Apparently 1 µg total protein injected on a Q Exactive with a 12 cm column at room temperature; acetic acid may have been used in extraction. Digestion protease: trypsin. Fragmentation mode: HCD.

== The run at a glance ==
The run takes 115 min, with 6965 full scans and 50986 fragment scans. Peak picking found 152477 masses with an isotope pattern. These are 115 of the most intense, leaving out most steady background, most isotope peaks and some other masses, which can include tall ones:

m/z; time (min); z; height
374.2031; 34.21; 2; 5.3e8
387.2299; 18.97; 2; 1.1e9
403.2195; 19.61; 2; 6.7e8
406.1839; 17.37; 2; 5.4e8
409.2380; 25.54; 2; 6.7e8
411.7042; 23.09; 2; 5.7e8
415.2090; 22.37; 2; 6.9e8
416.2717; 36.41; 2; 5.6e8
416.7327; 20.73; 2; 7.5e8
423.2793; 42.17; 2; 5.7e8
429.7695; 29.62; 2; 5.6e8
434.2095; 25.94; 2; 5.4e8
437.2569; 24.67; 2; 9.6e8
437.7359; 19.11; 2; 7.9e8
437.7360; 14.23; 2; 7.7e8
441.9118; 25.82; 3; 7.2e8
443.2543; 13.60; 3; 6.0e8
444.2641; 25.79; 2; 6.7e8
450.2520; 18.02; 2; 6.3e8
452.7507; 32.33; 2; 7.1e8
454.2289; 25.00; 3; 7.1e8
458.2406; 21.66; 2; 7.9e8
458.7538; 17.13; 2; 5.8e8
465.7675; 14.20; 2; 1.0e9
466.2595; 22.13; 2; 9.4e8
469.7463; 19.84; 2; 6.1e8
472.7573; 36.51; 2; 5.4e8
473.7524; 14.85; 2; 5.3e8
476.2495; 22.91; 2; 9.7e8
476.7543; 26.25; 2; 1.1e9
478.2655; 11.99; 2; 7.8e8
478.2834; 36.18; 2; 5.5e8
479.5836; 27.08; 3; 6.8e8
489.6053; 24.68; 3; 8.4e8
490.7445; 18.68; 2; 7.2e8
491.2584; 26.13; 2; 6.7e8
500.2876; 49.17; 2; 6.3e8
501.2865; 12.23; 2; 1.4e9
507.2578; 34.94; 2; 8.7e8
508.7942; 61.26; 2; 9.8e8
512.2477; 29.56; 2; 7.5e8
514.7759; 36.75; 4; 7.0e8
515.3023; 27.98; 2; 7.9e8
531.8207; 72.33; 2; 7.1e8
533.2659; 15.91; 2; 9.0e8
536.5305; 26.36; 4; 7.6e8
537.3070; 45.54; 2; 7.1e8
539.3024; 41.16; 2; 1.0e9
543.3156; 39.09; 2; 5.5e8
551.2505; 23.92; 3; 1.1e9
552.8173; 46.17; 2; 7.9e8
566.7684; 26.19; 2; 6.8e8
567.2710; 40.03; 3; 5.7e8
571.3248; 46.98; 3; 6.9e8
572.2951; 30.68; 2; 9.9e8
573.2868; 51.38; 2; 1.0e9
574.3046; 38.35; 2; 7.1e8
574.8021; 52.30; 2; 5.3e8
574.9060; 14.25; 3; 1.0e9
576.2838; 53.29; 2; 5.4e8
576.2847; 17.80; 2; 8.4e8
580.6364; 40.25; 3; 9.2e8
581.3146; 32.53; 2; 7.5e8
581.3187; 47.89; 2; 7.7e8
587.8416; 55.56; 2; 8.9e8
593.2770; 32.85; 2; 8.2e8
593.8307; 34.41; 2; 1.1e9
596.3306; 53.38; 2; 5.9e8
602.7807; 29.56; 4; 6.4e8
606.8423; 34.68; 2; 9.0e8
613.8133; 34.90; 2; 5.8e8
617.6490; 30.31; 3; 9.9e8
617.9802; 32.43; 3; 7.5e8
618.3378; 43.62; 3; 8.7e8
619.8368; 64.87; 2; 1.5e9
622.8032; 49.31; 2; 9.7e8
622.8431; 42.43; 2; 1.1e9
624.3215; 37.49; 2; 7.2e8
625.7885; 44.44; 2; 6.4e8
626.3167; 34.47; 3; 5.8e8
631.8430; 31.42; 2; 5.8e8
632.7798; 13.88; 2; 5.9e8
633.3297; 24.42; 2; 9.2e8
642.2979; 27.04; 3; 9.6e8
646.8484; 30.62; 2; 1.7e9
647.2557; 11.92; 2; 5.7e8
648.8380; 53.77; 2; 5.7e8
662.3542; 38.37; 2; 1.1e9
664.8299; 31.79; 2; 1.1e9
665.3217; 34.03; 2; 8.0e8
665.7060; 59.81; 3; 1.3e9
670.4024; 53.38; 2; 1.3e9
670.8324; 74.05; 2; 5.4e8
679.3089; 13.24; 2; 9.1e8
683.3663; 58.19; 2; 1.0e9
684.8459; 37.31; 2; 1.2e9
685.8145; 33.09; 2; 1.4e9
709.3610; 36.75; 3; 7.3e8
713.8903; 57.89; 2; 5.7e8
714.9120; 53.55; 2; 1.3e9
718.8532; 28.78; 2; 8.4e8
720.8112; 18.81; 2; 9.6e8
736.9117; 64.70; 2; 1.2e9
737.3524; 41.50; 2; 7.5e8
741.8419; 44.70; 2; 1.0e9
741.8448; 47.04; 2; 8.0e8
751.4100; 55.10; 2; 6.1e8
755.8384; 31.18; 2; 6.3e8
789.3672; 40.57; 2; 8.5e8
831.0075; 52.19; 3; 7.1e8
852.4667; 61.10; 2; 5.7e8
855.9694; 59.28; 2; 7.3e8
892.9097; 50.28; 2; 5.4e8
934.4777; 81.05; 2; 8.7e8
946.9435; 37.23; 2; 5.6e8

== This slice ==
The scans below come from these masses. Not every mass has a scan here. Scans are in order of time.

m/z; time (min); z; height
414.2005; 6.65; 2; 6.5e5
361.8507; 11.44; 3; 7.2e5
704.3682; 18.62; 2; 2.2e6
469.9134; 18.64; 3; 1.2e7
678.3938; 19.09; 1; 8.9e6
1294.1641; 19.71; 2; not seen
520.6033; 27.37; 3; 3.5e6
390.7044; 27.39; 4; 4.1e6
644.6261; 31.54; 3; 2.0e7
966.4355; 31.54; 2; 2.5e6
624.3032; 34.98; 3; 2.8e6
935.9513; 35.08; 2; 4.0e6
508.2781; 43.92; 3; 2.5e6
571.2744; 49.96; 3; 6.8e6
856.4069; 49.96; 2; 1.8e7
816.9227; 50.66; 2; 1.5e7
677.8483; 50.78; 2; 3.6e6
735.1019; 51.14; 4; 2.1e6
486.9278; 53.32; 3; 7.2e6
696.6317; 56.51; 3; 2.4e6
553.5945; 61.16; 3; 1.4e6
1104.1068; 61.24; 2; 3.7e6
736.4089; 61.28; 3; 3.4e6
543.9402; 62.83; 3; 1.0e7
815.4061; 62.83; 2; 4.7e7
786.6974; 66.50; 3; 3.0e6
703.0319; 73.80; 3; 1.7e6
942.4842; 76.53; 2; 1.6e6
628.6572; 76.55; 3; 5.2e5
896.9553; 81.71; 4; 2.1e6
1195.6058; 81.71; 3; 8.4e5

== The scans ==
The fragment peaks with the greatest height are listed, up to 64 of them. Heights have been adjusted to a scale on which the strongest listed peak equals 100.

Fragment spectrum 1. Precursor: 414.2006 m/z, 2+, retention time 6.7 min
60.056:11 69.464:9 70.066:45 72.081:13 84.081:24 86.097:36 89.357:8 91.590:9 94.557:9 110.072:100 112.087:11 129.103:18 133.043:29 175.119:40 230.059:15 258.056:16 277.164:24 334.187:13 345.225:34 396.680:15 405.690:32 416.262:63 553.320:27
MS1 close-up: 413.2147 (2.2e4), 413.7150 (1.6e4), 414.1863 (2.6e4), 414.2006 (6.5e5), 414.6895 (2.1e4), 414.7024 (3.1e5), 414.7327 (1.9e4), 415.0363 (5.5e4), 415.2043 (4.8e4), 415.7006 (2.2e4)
Ion assignments: 175.12 [y1] | 345.23 [y3] | 416.26 [y4] | 553.32 [y5] | 277.16 [y5(2+)] | 334.19 [y6(2+)] | 258.06 [b2-NH3] | 133.04 [a1] | 405.69 [p-NH3(2+)] | 86.10 [L/I immonium] | 110.07 [H immonium] | 112.09 [R-NH3 immonium]
First choice: C(cam)NHAGIR
Est. probability: 99%

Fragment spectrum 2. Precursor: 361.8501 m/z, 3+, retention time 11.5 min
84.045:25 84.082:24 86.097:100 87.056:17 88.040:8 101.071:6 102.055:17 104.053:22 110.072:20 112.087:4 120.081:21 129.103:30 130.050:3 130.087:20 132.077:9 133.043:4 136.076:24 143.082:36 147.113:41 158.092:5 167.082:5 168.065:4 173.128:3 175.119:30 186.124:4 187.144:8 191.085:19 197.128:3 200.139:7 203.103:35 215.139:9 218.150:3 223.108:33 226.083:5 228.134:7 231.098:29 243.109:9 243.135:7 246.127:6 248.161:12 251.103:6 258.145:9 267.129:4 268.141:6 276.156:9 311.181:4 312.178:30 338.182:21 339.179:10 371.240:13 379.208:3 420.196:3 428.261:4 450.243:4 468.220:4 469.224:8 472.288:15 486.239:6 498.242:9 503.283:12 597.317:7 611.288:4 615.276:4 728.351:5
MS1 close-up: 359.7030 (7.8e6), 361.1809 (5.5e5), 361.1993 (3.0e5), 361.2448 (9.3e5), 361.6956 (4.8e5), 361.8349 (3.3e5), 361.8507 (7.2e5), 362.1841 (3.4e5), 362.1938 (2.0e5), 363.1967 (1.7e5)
Ion assignments: 175.12 [y1] | 312.18 [y2] | 498.24 [y4] | 597.32 [y5] | 728.35 [y6] | 228.13 [b2] | 158.09 [y1-NH3] | 420.20 [y7-NH3(2+)] | 338.18 [b3-H2O] | 469.22 [b4-H2O] | 200.14 [a2] | 84.05 [Q-NH3 immonium] | 86.10 [L/I immonium] | 87.06 [N immonium] | 88.04 [D immonium] | 101.07 [Q immonium] | 104.05 [M immonium] | 110.07 [H immonium] | 112.09 [R-NH3 immonium]
First choice: INQMVADHR
Est. probability: 99%

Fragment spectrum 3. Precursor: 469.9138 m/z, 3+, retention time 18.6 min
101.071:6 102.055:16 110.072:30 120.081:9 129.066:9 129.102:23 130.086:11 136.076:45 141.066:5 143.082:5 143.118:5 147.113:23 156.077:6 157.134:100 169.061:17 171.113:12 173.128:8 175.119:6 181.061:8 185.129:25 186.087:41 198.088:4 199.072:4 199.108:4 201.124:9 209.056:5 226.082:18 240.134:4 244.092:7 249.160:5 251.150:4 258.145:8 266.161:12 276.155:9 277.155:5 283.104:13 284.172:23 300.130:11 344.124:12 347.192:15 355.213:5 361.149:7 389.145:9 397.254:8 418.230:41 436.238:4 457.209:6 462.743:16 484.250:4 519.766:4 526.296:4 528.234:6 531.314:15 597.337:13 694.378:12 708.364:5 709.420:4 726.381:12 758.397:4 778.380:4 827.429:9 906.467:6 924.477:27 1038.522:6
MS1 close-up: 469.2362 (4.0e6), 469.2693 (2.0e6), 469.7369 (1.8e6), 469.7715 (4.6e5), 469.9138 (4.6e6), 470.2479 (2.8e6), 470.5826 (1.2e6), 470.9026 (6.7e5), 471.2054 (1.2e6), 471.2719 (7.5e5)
Ion assignments: 147.11 [y1] | 284.17 [y2] | 397.25 [y3] | 526.30 [y4] | 597.34 [y5] | 726.38 [y6] | 827.43 [y7] | 924.48 [y8] | 462.74 [y8(2+)] | 1038.52 [y9] | 519.77 [y9(2+)] | 185.13 [b2] | 484.25 [b5] | 129.10 [y1-H2O] | 130.09 [y1-NH3] | 266.16 [y2-H2O] | 708.36 [y6-H2O] | 906.47 [y8-H2O] | 157.13 [a2] | 143.12 [int LG-CO] | 171.11 [int LG] | 186.09 [int GQ] | 199.11 [int PT] | 251.15 [int IH] | 300.13 [int GQN] | 528.23 [int PTEAE] | 101.07 [Q immonium] | 102.06 [E immonium] | 110.07 [H immonium]
First choice: ALGQNPTEAEIHK
Est. probability: 99%

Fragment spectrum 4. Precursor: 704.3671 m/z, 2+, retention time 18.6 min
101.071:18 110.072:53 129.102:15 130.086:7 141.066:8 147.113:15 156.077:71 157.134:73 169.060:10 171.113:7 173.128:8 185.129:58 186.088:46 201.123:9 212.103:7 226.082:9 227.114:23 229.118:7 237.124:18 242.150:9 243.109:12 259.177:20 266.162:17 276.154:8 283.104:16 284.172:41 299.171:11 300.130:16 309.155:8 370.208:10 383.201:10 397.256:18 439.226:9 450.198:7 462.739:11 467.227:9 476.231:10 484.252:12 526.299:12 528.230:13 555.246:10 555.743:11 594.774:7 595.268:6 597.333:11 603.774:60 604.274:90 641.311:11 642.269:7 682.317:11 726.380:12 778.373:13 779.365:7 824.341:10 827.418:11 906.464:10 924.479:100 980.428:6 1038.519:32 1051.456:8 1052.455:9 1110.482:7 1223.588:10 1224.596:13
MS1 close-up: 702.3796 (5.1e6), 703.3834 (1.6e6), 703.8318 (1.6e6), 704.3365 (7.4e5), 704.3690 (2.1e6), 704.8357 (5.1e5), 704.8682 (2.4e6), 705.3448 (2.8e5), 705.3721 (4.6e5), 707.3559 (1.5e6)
Same neutral mass as scan 3, in a different charge state and at about the same time. The peaks in common include that scan's y3, y4, y5, y6, y7, y8, y8(2+) and y9.
Ion assignments: 147.11 [y1] | 284.17 [y2] | 397.26 [y3] | 526.30 [y4] | 597.33 [y5] | 726.38 [y6] | 827.42 [y7] | 924.48 [y8] | 462.74 [y8(2+)] | 1038.52 [y9] | 1223.59 [y11] | 185.13 [b2] | 242.15 [b3] | 370.21 [b4] | 484.25 [b5] | 129.10 [y1-H2O] | 130.09 [y1-NH3] | 266.16 [y2-H2O] | 906.46 [y8-H2O] | 467.23 [b5-NH3] | 157.13 [a2] | 171.11 [int LG] | 186.09 [int GQ] | 212.10 [int NP] | 243.11 [int QN] | 299.17 [int LGQ] | 300.13 [int GQN] | 528.23 [int PTEAE] | 641.31 [int PTEAEI] | 101.07 [Q immonium] | 110.07 [H immonium] | 1224.60 [y11 iso1]
First choice: ALGQNPTEAEIHK
Est. probability: 99%

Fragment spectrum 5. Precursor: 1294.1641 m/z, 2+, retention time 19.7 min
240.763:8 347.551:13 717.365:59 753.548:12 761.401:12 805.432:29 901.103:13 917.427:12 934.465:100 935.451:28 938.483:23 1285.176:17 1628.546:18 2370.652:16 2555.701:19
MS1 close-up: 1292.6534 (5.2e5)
Ion assignments: nothing assigned
First choice: unknown

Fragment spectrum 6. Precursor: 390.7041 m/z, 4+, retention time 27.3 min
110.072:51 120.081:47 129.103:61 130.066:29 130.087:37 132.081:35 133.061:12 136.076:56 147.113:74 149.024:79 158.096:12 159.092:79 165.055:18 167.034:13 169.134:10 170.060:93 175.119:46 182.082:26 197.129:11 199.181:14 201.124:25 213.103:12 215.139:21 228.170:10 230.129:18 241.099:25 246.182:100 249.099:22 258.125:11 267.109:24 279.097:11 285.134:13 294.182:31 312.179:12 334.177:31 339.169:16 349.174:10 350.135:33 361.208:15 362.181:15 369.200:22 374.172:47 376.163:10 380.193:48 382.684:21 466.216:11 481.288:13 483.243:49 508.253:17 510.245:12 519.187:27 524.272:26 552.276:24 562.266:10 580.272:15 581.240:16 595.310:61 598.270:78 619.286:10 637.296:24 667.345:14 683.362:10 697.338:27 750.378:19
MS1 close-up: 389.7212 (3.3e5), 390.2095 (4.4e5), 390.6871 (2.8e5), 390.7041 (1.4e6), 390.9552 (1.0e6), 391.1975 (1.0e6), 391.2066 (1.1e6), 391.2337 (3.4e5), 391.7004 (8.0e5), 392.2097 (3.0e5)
Ion assignments: 175.12 [y1] | 312.18 [y2] | 369.20 [y3] | 483.24 [y4] | 598.27 [y5] | 697.34 [y6] | 349.17 [y6(2+)] | 380.19 [b3] | 750.38 [b6] | 466.22 [y4-NH3] | 581.24 [y5-NH3] | 362.18 [b3-H2O] | 215.14 [a2] | 508.25 [int EHIQ] | 110.07 [H immonium]
First choice: LEHIQELVDNGHR
Est. probability: 99%

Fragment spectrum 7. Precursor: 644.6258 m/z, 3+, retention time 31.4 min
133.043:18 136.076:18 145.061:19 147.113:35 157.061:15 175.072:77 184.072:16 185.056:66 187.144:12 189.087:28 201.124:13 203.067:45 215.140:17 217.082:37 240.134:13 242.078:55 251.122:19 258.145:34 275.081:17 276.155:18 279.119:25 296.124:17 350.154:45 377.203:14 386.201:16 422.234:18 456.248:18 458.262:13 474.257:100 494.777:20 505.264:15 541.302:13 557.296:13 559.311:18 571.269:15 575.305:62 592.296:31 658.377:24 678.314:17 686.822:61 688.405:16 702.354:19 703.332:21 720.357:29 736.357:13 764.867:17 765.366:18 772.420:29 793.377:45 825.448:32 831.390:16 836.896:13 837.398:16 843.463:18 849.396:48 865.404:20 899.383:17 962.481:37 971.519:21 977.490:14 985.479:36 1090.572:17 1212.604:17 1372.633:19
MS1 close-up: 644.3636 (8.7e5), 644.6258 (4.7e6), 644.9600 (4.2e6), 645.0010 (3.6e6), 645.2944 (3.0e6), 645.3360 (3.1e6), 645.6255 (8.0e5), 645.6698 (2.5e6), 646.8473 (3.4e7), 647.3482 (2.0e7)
Ion assignments: 147.11 [y1] | 276.16 [y2] | 377.20 [y3] | 474.26 [y4] | 575.31 [y5] | 825.45 [y7] | 985.48 [y8] | 1212.60 [y10] | 1372.63 [y11] | 686.82 [y11(2+)] | 736.36 [y12(2+)] | 764.87 [y13(2+)] | 793.38 [y14(2+)] | 836.90 [y15(2+)] | 865.40 [y16(2+)] | 203.07 [b2] | 258.15 [y2-H2O] | 456.25 [y4-H2O] | 557.30 [y5-H2O] | 678.31 [y11-NH3(2+)] | 185.06 [b2-H2O] | 242.08 [b3-H2O] | 175.07 [a2] | 145.06 [int SG] | 187.14 [int IT-CO] | 215.14 [int IT] | 275.08 [int C(cam)N] | 133.04 [C(cam) immonium] | 765.37 [y13(2+) iso1] | 837.40 [y15(2+) iso1]
First choice: DSGSGGVC(cam)NLC(cam)HITPTEK
Est. probability: 99%

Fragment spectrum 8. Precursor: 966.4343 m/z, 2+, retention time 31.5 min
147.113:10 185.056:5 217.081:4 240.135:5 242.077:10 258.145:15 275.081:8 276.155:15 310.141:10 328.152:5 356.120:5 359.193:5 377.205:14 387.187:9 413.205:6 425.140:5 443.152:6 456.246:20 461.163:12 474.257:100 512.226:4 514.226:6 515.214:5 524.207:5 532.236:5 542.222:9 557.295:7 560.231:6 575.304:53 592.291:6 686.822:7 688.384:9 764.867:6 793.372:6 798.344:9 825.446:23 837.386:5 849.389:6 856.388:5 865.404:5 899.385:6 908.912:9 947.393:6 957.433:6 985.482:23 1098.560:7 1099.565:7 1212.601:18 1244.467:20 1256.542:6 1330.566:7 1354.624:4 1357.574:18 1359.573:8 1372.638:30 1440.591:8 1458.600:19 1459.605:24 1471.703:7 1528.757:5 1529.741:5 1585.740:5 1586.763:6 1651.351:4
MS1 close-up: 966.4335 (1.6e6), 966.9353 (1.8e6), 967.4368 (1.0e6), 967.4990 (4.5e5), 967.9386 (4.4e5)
Same neutral mass as scan 7, in a different charge state and at about the same time. The peaks in common include that scan's y7, y8, y10, y11, y11(2+), y13(2+), y14(2+) and y16(2+).
Ion assignments: 147.11 [y1] | 276.16 [y2] | 377.21 [y3] | 474.26 [y4] | 575.30 [y5] | 688.38 [y6] | 825.45 [y7] | 985.48 [y8] | 1098.56 [y9] | 1212.60 [y10] | 1372.64 [y11] | 686.82 [y11(2+)] | 1471.70 [y12] | 764.87 [y13(2+)] | 1585.74 [y14] | 793.37 [y14(2+)] | 865.40 [y16(2+)] | 908.91 [y17(2+)] | 461.16 [b6] | 560.23 [b7] | 947.39 [b10] | 1244.47 [b12] | 1357.57 [b13] | 1458.60 [b14] | 258.15 [y2-H2O] | 359.19 [y3-H2O] | 456.25 [y4-H2O] | 557.30 [y5-H2O] | 1354.62 [y11-H2O] | 856.39 [y16-H2O(2+)] | 185.06 [b2-H2O] | 242.08 [b3-H2O] | 443.15 [b6-H2O] | 542.22 [b7-H2O] | 1440.59 [b14-H2O] | 532.24 [a7] | 957.43 [p-H2O(2+)] | 275.08 [int C(cam)N] | 310.14 [int PTE-H2O] | 328.15 [int PTE] | 512.23 [int C(cam)HIT] | 1099.57 [y9 iso1] | 1459.61 [b14 iso1]
First choice: DSGSGGVC(cam)NLC(cam)HITPTEK
Est. probability: 99%

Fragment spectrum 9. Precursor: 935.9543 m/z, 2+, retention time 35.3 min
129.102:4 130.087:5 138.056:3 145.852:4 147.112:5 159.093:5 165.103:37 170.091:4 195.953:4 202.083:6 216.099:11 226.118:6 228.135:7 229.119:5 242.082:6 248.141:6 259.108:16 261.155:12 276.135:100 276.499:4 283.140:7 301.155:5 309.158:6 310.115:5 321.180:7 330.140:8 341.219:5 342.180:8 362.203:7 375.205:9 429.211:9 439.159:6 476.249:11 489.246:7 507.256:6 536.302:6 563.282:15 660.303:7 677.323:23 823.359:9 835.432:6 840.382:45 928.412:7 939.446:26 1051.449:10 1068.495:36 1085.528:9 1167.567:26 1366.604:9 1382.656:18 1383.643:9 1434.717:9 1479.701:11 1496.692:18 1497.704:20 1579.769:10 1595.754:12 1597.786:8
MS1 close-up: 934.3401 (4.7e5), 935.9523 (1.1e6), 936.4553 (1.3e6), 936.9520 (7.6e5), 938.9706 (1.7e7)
Ion assignments: 147.11 [y1] | 261.16 [y2] | 362.20 [y3] | 476.25 [y4] | 563.28 [y5] | 677.32 [y6] | 840.38 [y7] | 939.45 [y8] | 1068.50 [y9] | 1167.57 [y10] | 1382.66 [y12] | 1496.69 [y13] | 1595.75 [y14] | 276.14 [b2] | 375.21 [b3] | 489.25 [b4] | 129.10 [y1-H2O] | 130.09 [y1-NH3] | 660.30 [y6-NH3] | 823.36 [y7-NH3] | 259.11 [b2-NH3] | 248.14 [a2] | 202.08 [int NS] | 216.10 [int SQ] | 228.14 [int QV] | 229.12 [int VE] | 330.14 [int NSQ] | 342.18 [int QVN] | 429.21 [int QVNS] | 1497.70 [y13 iso1]
First choice: FQVNSQVEVYNSNTNK
Est. probability: 99%

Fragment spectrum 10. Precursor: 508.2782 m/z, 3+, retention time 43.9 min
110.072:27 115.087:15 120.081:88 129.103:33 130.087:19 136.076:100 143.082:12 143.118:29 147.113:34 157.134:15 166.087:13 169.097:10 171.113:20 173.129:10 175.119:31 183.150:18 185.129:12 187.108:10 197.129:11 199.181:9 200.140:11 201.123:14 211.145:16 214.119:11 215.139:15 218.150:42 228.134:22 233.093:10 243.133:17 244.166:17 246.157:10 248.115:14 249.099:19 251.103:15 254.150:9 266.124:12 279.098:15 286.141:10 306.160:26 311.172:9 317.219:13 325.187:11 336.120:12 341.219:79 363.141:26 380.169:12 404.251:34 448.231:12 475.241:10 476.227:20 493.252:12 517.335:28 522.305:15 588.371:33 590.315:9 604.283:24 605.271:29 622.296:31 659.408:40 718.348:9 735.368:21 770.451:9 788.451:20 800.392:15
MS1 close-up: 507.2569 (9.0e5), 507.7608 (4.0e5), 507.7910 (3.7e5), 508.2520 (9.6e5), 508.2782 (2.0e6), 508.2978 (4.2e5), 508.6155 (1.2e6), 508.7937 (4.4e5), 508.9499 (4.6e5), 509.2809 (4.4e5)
Ion assignments: 147.11 [y1] | 218.15 [y2] | 317.22 [y3] | 404.25 [y4] | 517.34 [y5] | 588.37 [y6] | 659.41 [y7] | 788.45 [y8] | 266.12 [b2] | 380.17 [b3] | 493.25 [b4] | 622.30 [b5] | 129.10 [y1-H2O] | 130.09 [y1-NH3] | 200.14 [y2-H2O] | 201.12 [y2-NH3] | 248.12 [b2-H2O] | 249.10 [b2-NH3] | 363.14 [b3-NH3] | 475.24 [b4-H2O] | 476.23 [b4-NH3] | 604.28 [b5-H2O] | 605.27 [b5-NH3] | 718.35 [b6-NH3] | 115.09 [int AA-CO] | 143.08 [int AA] | 143.12 [int VA-CO] | 157.13 [int AL-CO] | 169.10 [int SV-H2O] | 171.11 [int VA] | 185.13 [int AL] | 187.11 [int SV] | 215.14 [int LE-CO] | 228.13 [int NL] | 243.13 [int LE] | 110.07 [H immonium]
First choice: QHNLELEAALSVAK
Est. probability: 99%

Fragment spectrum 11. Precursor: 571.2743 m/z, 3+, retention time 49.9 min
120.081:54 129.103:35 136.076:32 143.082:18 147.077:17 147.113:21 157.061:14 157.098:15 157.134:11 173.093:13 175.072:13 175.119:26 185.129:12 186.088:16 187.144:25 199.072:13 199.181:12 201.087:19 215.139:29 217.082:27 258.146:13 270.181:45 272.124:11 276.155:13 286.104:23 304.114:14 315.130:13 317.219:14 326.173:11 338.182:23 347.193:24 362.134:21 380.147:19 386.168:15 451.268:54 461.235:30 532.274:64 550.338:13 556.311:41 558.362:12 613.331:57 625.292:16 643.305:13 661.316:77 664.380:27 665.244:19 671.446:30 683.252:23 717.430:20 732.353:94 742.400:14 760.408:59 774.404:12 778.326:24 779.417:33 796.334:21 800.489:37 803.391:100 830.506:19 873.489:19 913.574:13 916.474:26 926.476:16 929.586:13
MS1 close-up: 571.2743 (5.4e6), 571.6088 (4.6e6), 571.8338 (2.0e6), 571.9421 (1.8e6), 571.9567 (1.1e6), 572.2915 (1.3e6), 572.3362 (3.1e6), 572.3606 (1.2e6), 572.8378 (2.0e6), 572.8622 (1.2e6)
Ion assignments: 147.11 [y1] | 276.16 [y2] | 347.19 [y3] | 461.24 [y4] | 532.27 [y5] | 661.32 [y6] | 732.35 [y7] | 803.39 [y8] | 916.47 [y9] | 175.07 [b2] | 304.11 [b3] | 683.25 [b6] | 796.33 [b7] | 129.10 [y1-H2O] | 258.15 [y2-H2O] | 643.31 [y6-H2O] | 157.06 [b2-H2O] | 286.10 [b3-H2O] | 665.24 [b6-H2O] | 778.33 [b7-H2O] | 147.08 [a2] | 143.08 [int AA] | 157.13 [int LA-CO] | 173.09 [int AE-CO] | 185.13 [int LA] | 186.09 [int AN] | 187.14 [int TL-CO] | 199.07 [int SE-H2O] | 201.09 [int AE] | 215.14 [int TL] | 217.08 [int SE] | 272.12 [int AAE] | 315.13 [int EAN] | 362.13 [int SEY-H2O] | 380.15 [int SEY] | 386.17 [int AEAN] | 136.08 [Y immonium]
First choice: SSEYDTLLAAEANAEK
Est. probability: 99%

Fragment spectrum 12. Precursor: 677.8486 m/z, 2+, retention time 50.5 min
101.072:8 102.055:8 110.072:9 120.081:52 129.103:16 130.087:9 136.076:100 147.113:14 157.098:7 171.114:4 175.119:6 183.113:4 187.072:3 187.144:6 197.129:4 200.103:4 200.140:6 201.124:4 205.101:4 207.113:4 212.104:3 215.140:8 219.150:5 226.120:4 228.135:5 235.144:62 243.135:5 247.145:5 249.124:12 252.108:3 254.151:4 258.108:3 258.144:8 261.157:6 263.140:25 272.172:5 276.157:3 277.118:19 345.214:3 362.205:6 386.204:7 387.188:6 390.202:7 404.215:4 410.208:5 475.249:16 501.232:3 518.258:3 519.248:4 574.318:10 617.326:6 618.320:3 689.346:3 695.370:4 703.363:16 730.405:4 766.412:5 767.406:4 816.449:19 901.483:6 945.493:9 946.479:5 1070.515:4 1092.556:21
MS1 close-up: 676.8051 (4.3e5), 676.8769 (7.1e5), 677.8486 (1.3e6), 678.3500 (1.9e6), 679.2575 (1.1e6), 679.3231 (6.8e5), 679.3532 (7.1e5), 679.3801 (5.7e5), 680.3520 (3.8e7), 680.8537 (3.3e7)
Ion assignments: 147.11 [y1] | 276.16 [y2] | 404.22 [y3] | 475.25 [y4] | 574.32 [y5] | 703.36 [y6] | 816.45 [y7] | 945.49 [y8] | 1092.56 [y9] | 263.14 [b2] | 410.21 [b3] | 129.10 [y1-H2O] | 130.09 [y1-NH3] | 258.14 [y2-H2O] | 386.20 [y3-H2O] | 387.19 [y3-NH3] | 235.14 [a2] | 171.11 [int VA] | 200.10 [int AQ] | 215.14 [int EI-CO] | 219.15 [int VF-CO] | 243.14 [int EI] | 247.15 [int VF] | 249.12 [int FE-CO] | 258.11 [int QE] | 277.12 [int FE] | 390.20 [int FEI] | 519.25 [int FEIE] | 101.07 [Q immonium] | 102.06 [E immonium] | 120.08 [F immonium] | 136.08 [Y immonium]
First choice: YVFEIEVAQEK
Est. probability: 99%

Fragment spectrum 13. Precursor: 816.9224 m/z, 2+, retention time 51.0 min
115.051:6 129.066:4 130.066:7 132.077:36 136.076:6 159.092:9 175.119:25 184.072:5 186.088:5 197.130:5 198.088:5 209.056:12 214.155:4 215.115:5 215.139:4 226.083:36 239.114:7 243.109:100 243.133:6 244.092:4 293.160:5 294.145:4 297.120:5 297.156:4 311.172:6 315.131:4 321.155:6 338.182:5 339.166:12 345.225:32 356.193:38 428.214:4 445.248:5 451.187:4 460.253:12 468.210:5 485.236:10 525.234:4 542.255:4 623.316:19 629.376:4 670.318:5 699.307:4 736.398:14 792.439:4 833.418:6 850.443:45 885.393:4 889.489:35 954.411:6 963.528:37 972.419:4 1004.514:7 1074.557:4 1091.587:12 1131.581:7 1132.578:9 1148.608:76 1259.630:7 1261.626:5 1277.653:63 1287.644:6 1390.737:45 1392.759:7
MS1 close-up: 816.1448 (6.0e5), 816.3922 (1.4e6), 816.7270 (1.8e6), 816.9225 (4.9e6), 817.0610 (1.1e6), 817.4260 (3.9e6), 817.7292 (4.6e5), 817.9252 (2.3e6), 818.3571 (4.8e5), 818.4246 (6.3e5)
Ion assignments: 175.12 [y1] | 345.23 [y3] | 460.25 [y4] | 623.32 [y5] | 736.40 [y6] | 850.44 [y7] | 963.53 [y8] | 1091.59 [y9] | 1148.61 [y10] | 1277.65 [y11] | 1390.74 [y12] | 243.11 [b2] | 356.19 [b3] | 485.24 [b4] | 542.26 [b5] | 670.32 [b6] | 833.42 [y7-NH3] | 1074.56 [y9-NH3] | 1131.58 [y10-NH3] | 1259.63 [y11-H2O] | 226.08 [b2-NH3] | 338.18 [b3-H2O] | 339.17 [b3-NH3] | 468.21 [b4-NH3] | 525.23 [b5-NH3] | 215.12 [a2] | 186.09 [int GQ] | 215.14 [int LE-CO] | 243.13 [int LE] | 297.12 [int EGQ-H2O] | 315.13 [int EGQ] | 428.21 [int QLEG] | 136.08 [Y immonium] | 1132.58 [y10-NH3 iso1]
First choice: NQLEGQINLYDAVR
Est. probability: 99%

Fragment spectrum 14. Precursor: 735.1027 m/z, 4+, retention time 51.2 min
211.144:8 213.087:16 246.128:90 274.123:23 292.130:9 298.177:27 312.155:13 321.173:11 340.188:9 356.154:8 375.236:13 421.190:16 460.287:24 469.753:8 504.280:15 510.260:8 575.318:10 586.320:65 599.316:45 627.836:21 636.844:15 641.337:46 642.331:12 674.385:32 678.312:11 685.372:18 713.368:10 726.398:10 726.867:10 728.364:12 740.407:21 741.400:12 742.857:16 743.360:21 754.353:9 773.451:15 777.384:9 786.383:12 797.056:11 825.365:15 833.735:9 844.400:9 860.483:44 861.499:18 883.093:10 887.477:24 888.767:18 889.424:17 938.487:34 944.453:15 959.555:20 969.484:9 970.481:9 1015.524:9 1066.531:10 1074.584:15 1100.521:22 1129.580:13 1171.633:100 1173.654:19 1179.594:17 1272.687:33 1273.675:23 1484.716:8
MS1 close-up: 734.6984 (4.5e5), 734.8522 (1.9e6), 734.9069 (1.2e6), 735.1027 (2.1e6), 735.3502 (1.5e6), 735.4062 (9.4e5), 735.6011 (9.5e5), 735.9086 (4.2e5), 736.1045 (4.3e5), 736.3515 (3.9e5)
Ion assignments: 375.24 [y3] | 504.28 [y4] | 641.34 [y5] | 321.17 [y5(2+)] | 740.41 [y6] | 887.48 [y7] | 1015.52 [y8] | 1129.58 [y9] | 1484.72 [y12] | 742.86 [y12(2+)] | 786.38 [y13(2+)] | 274.12 [b2] | 421.19 [b3] | 246.13 [a2] | 743.36 [y12(2+) iso1]
First choice: C(cam)LFQGAHHVSIDSPEENQFVHELSR via the M+1 peak
Est. probability: 90%

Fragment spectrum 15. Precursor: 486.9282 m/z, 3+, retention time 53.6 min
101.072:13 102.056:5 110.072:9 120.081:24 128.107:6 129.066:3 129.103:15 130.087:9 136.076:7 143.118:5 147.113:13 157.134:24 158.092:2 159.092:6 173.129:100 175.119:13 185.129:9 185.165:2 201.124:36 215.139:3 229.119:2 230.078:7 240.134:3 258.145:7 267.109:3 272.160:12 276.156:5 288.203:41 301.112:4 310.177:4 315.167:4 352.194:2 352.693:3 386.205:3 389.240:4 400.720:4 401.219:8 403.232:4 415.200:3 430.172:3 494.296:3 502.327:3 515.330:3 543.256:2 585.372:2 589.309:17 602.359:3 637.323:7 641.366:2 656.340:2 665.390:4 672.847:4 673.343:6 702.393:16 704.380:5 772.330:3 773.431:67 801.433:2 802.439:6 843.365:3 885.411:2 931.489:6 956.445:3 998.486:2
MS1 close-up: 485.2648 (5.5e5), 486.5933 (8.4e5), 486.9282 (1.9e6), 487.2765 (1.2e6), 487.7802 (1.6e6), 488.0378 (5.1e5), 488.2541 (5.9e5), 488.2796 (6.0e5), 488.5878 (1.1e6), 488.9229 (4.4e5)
Ion assignments: 147.11 [y1] | 276.16 [y2] | 389.24 [y3] | 502.33 [y4] | 665.39 [y5] | 802.44 [y6] | 931.49 [y7] | 637.32 [y11(2+)] | 672.85 [y12(2+)] | 185.13 [b2] | 956.45 [b9] | 656.34 [b12(2+)] | 129.10 [y1-H2O] | 130.09 [y1-NH3] | 258.15 [y2-H2O] | 157.13 [a2] | 102.06 [E immonium] | 110.07 [H immonium] | 136.08 [Y immonium] | 673.34 [y12(2+) iso1]
First choice: LAGGDIEHYLLEK via the M+1 peak
Est. probability: 90%

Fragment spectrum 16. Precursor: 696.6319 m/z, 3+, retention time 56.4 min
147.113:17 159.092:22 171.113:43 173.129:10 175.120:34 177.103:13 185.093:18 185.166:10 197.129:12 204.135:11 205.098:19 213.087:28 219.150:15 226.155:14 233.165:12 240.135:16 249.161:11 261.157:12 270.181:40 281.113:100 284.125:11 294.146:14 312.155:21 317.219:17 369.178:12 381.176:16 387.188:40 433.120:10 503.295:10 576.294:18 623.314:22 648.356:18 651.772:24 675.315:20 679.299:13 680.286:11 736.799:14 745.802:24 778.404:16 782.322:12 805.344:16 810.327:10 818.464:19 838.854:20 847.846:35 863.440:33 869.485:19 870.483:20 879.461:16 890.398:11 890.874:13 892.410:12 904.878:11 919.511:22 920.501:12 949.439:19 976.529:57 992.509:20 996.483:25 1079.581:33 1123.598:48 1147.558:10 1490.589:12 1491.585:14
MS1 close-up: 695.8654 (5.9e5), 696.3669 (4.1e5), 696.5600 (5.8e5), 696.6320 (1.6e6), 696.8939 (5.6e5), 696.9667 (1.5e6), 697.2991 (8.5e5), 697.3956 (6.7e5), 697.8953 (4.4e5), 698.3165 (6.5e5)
Ion assignments: 281.11 [y2] | 387.19 [b3] | 651.77 [b11(2+)] | 1490.59 [b13] | 745.80 [b13(2+)] | 847.85 [b15(2+)] | 240.14 [b2-H2O] | 369.18 [b3-H2O] | 185.09 [b3-H2O(2+)] | 736.80 [b13-H2O(2+)] | 810.33 [b14-H2O(2+)] | 433.12 [int SDDD] | 1491.59 [b13 iso1]
First choice: KEEPKEESDDDMGFGLFD
Est. probability: 90%
Likely co-fragmented peptide: GIVFGTGLTTEIGK/2 at m/z 696.89, with 147.11 [y1] | 171.11 [b2] | 204.14 [y2] | 270.18 [b3] | 317.22 [y3] | 648.36 [y6] | 818.46 [y8] | 919.51 [y9] | 976.53 [y10] | 1123.60 [y11]

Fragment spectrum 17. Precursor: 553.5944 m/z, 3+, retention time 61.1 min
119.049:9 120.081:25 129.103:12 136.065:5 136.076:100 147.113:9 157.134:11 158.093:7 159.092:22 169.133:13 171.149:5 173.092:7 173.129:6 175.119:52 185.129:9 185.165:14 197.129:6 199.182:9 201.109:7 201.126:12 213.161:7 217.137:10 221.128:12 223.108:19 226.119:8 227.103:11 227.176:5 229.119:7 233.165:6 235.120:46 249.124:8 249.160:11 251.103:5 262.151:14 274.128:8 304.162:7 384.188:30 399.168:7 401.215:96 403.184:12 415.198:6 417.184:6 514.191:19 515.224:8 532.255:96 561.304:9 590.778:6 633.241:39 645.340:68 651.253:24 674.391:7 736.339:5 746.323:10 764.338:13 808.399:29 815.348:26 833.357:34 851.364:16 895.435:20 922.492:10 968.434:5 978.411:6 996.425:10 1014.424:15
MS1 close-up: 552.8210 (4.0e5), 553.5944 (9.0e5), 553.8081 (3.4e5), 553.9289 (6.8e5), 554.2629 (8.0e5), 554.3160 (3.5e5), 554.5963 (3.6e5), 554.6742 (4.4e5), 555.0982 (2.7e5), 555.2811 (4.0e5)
Ion assignments: 175.12 [y1] | 304.16 [y2] | 401.22 [y3] | 201.11 [y3(2+)] | 532.26 [y4] | 645.34 [y5] | 808.40 [y6] | 895.44 [y7] | 235.12 [b2] | 651.25 [b5] | 764.34 [b6] | 851.36 [b7] | 1014.42 [b8] | 158.09 [y1-NH3] | 384.19 [y3-NH3] | 515.22 [y4-NH3] | 403.18 [b3-H2O] | 633.24 [b5-H2O] | 746.32 [b6-H2O] | 833.36 [b7-H2O] | 417.18 [b7-H2O(2+)] | 996.43 [b8-H2O] | 736.34 [a6] | 223.11 [int SY-CO] | 227.10 [int PE] | 229.12 [int DI] | 251.10 [int SY] | 399.17 [int PWD] | 514.19 [int PWDD] | 136.08 [Y immonium] | 159.09 [W immonium]
First choice: HPWDDISYIMPER
Est. probability: 99%

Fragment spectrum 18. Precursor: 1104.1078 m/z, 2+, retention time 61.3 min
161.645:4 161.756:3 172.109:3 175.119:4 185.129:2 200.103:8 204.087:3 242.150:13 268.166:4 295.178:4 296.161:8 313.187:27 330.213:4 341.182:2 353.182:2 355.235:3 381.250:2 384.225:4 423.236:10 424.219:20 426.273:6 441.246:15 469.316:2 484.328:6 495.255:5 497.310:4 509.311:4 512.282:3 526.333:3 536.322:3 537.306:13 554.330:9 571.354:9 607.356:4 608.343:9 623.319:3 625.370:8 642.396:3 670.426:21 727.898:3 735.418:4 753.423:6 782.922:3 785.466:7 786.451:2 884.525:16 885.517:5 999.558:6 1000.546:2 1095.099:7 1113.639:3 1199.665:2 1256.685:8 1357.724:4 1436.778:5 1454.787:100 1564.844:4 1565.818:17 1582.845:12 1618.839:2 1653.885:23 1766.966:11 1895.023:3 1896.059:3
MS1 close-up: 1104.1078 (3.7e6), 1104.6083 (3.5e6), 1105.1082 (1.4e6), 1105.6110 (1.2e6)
Ion assignments: 175.12 [y1] | 484.33 [y4] | 571.35 [y5] | 670.43 [y6] | 884.53 [y8] | 1199.67 [y11] | 1256.69 [y12] | 1357.72 [y13] | 1454.79 [y14] | 727.90 [y14(2+)] | 1582.85 [y15] | 1653.89 [y16] | 1766.97 [y17] | 1895.02 [y18] | 200.10 [b2] | 313.19 [b3] | 441.25 [b4] | 554.33 [b5] | 625.37 [b6] | 753.42 [b7] | 1436.78 [y14-H2O] | 1564.84 [y15-H2O] | 1565.82 [y15-NH3] | 782.92 [y15-H2O(2+)] | 295.18 [b3-H2O] | 296.16 [b3-NH3] | 423.24 [b4-H2O] | 424.22 [b4-NH3] | 536.32 [b5-H2O] | 537.31 [b5-NH3] | 607.36 [b6-H2O] | 608.34 [b6-NH3] | 735.42 [b7-H2O] | 1618.84 [b16-H2O] | 172.11 [a2] | 526.33 [a5] | 1095.10 [p-H2O(2+)] | 185.13 [int AL] | 242.15 [int LQ] | 355.24 [int LQL] | 426.27 [int ALQL]
First choice: QALQLAQPTGSIDVDVSPVLR
Est. probability: 99%

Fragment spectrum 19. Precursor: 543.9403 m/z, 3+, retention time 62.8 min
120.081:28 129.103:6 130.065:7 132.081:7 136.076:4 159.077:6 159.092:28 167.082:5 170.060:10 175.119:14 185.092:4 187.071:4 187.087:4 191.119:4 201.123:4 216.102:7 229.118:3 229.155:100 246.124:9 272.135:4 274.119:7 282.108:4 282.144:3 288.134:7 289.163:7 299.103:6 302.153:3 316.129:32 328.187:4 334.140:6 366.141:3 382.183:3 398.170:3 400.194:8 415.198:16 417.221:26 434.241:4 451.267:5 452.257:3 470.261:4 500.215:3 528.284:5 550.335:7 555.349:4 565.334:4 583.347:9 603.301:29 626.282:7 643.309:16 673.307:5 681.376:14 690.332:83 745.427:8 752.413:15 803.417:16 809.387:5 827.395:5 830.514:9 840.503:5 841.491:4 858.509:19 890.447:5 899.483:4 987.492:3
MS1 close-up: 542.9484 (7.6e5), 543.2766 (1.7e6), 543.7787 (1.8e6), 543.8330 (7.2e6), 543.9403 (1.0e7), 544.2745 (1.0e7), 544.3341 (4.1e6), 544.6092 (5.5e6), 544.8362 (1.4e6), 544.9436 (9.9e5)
Ion assignments: 175.12 [y1] | 289.16 [y2] | 417.22 [y3] | 603.30 [y4] | 302.15 [y4(2+)] | 690.33 [y5] | 803.42 [y6] | 890.45 [y7] | 316.13 [b2] | 415.20 [b3] | 528.28 [b4] | 643.31 [b5] | 827.40 [b7] | 272.14 [y2-NH3] | 400.19 [y3-NH3] | 673.31 [y5-NH3] | 809.39 [b7-H2O] | 288.13 [a2] | 167.08 [int PS-H2O] | 185.09 [int PS] | 201.12 [int SI] | 229.12 [int EV] | 246.12 [int SW-CO] | 274.12 [int SW] | 328.19 [int VLD] | 159.09 [W immonium]
First choice: WEVLDPSISWQNR
Est. probability: 99%
Likely co-fragmented peptide: DAFAMVYLR/2 at m/z 543.28, with 187.07 [b2] | 334.14 [b3] | 451.27 [y3] | 550.34 [y4] | 681.38 [y5] | 752.41 [y6] | 899.48 [y7]

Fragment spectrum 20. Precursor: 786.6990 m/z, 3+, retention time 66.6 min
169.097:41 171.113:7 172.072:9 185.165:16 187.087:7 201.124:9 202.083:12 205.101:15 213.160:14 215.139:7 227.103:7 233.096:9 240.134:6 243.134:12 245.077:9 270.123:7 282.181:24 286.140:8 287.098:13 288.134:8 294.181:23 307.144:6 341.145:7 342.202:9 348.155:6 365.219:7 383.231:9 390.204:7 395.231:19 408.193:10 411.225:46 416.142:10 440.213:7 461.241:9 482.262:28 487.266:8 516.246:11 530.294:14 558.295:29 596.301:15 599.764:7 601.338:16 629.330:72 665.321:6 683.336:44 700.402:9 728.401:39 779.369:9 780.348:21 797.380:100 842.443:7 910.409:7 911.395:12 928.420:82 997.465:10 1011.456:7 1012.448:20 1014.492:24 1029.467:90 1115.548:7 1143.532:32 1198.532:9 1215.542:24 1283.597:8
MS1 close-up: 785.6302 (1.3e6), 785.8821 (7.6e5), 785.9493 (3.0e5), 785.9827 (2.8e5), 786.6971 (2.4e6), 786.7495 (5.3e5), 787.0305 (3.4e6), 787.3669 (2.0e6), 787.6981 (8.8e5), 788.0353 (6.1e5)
Ion assignments: 294.18 [y2] | 395.23 [y3] | 482.26 [y4] | 596.30 [y5] | 683.34 [y6] | 797.38 [y7] | 928.42 [y8] | 1029.47 [y9] | 1215.54 [y10] | 169.10 [b2] | 282.18 [b3] | 411.23 [b4] | 558.30 [b5] | 629.33 [b6] | 728.40 [b7] | 842.44 [b8] | 1014.49 [b10] | 1143.53 [b11] | 665.32 [y6-H2O] | 779.37 [y7-H2O] | 780.35 [y7-NH3] | 910.41 [y8-H2O] | 911.40 [y8-NH3] | 1011.46 [y9-H2O] | 1012.45 [y9-NH3] | 1198.53 [y10-NH3] | 599.76 [y10-NH3(2+)] | 997.47 [b10-NH3] | 383.23 [a4] | 601.34 [a6] | 700.40 [a7] | 171.11 [int AV] | 172.07 [int NG] | 202.08 [int NS] | 205.10 [int TM-CO] | 215.14 [int LE-CO] | 233.10 [int TM] | 243.13 [int LE] | 245.08 [int DE] | 270.12 [int WT-H2O] | 287.10 [int NGD] | 288.13 [int WT] | 348.16 [int EFA] | 390.20 [int LEF] | 416.14 [int NGDE] | 461.24 [int ALEF]
First choice: PALEFAVNGDEWTMNSNSTFK
Est. probability: 99%

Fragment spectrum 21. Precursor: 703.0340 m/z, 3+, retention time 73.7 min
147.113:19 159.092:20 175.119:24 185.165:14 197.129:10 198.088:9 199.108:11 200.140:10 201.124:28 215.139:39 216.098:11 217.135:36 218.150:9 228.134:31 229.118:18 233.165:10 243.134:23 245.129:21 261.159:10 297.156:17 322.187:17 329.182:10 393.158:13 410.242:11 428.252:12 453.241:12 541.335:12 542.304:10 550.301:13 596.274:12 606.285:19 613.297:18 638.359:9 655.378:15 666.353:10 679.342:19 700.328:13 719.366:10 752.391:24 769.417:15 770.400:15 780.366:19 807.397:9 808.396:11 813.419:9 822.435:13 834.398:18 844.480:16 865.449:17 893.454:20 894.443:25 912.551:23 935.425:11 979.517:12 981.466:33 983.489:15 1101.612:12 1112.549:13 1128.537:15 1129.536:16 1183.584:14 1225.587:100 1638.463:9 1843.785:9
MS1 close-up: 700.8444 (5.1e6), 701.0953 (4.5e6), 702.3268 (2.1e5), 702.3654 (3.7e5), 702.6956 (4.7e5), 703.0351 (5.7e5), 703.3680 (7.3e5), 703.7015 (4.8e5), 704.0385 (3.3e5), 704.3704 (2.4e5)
Ion assignments: 322.19 [y2] | 550.30 [y4] | 679.34 [y5] | 807.40 [y6] | 981.47 [y8] | 1128.54 [y9] | 1225.59 [y10] | 613.30 [y10(2+)] | 228.13 [b2] | 428.25 [b4] | 541.34 [b5] | 655.38 [b6] | 769.42 [b7] | 297.16 [b3-H2O] | 410.24 [b4-H2O] | 752.39 [b7-NH3] | 200.14 [a2] | 329.18 [int QSL] | 1129.54 [y9 iso1]
First choice: VQSLLNNIPFSSQEIDRF
Est. probability: 99%

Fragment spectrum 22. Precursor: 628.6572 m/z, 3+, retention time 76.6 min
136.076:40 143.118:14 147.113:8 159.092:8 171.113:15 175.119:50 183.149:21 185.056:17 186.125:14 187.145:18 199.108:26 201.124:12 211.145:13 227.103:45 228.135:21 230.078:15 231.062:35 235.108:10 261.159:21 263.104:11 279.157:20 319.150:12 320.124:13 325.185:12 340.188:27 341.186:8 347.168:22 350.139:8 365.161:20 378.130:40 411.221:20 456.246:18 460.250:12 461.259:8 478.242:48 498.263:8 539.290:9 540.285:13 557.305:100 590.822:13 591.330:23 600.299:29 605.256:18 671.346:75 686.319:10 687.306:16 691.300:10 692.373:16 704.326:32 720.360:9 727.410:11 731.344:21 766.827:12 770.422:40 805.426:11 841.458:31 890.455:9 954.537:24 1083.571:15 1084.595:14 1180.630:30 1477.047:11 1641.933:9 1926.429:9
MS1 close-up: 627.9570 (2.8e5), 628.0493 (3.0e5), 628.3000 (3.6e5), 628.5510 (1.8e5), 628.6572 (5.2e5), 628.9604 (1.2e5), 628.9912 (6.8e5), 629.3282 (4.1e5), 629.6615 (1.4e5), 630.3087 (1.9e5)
Ion assignments: 175.12 [y1] | 347.17 [y3] | 460.25 [y4] | 557.31 [y5] | 279.16 [y5(2+)] | 671.35 [y6] | 770.42 [y7] | 841.46 [y8] | 954.54 [y9] | 1083.57 [y10] | 1180.63 [y11] | 590.82 [y11(2+)] | 231.06 [b2] | 378.13 [b3] | 605.26 [b5] | 704.33 [b6] | 539.29 [y5-H2O] | 540.29 [y5-NH3] | 686.32 [b6-H2O] | 687.31 [b6-NH3] | 350.14 [a3] | 143.12 [int AV-CO] | 171.11 [int AV] | 183.15 [int PL-CO] | 199.11 [int PE-CO] | 211.15 [int PL] | 227.10 [int PE] | 228.14 [int LN] | 235.11 [int DF-CO] | 261.16 [int FL] | 263.10 [int DF] | 325.19 [int NPL] | 340.19 [int PEL]
First choice: DDFLNVPELAVNPLGDR
Est. probability: 99%

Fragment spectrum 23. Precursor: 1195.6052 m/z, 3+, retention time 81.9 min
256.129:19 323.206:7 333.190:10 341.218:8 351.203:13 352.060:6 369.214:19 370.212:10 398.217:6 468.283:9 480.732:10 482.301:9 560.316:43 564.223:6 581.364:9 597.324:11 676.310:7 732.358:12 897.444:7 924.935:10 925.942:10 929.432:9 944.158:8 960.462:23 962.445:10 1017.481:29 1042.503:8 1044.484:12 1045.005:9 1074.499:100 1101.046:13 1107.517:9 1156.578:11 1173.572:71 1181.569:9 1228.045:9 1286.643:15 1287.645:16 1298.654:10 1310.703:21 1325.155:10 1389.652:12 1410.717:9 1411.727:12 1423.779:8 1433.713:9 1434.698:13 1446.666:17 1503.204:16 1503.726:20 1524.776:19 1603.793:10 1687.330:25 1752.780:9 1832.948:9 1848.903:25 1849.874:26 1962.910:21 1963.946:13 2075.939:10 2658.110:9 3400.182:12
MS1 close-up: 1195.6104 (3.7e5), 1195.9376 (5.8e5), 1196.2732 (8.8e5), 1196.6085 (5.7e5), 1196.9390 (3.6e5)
Ion assignments: 333.19 [y3] | 560.32 [y6] | 732.36 [y8] | 960.46 [y10] | 480.73 [y10(2+)] | 1017.48 [y11] | 1074.50 [y12] | 1173.57 [y13] | 1286.64 [y14] | 1433.71 [y15] | 1848.90 [y19] | 924.94 [y19(2+)] | 1962.91 [y20] | 468.28 [b5] | 581.36 [b6] | 256.13 [int PAS] | 369.21 [int IPAS] | 398.22 [int FHI] | 597.32 [int PASLLD] | 676.31 [int PC(cam)GTFI] | 1287.65 [y14 iso1]
First choice: VIPASLLDESTVFHINPC(cam)GTFIVGGPMGDAGVTGR
Est. probability: 90%

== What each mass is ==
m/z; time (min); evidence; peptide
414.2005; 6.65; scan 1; C(cam)NHAGIR
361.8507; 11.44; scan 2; INQMVADHR
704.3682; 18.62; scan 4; ALGQNPTEAEIHK
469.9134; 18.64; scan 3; ALGQNPTEAEIHK
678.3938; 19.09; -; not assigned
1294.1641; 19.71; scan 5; not assigned
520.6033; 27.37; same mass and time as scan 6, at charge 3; LEHIQELVDNGHR
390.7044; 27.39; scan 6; LEHIQELVDNGHR
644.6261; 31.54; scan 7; DSGSGGVC(cam)NLC(cam)HITPTEK
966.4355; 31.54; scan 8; DSGSGGVC(cam)NLC(cam)HITPTEK
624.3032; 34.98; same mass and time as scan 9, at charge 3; FQVNSQVEVYNSNTNK
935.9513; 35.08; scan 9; FQVNSQVEVYNSNTNK
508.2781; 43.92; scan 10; QHNLELEAALSVAK
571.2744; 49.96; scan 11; SSEYDTLLAAEANAEK
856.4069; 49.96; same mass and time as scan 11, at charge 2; SSEYDTLLAAEANAEK
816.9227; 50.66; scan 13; NQLEGQINLYDAVR
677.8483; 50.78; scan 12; YVFEIEVAQEK
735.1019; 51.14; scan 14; C(cam)LFQGAHHVSIDSPEENQFVHELSR via the M+1 peak
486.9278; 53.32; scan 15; LAGGDIEHYLLEK via the M+1 peak
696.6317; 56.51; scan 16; KEEPKEESDDDMGFGLFD
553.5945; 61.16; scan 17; HPWDDISYIMPER
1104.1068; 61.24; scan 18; QALQLAQPTGSIDVDVSPVLR
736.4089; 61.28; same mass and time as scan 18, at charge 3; QALQLAQPTGSIDVDVSPVLR
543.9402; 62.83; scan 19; WEVLDPSISWQNR
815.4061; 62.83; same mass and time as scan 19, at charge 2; WEVLDPSISWQNR
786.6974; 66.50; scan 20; PALEFAVNGDEWTMNSNSTFK
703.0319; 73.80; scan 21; VQSLLNNIPFSSQEIDRF
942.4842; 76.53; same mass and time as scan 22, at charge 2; DDFLNVPELAVNPLGDR
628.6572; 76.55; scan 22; DDFLNVPELAVNPLGDR
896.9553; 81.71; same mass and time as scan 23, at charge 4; VIPASLLDESTVFHINPC(cam)GTFIVGGPMGDAGVTGR
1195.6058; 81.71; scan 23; VIPASLLDESTVFHINPC(cam)GTFIVGGPMGDAGVTGR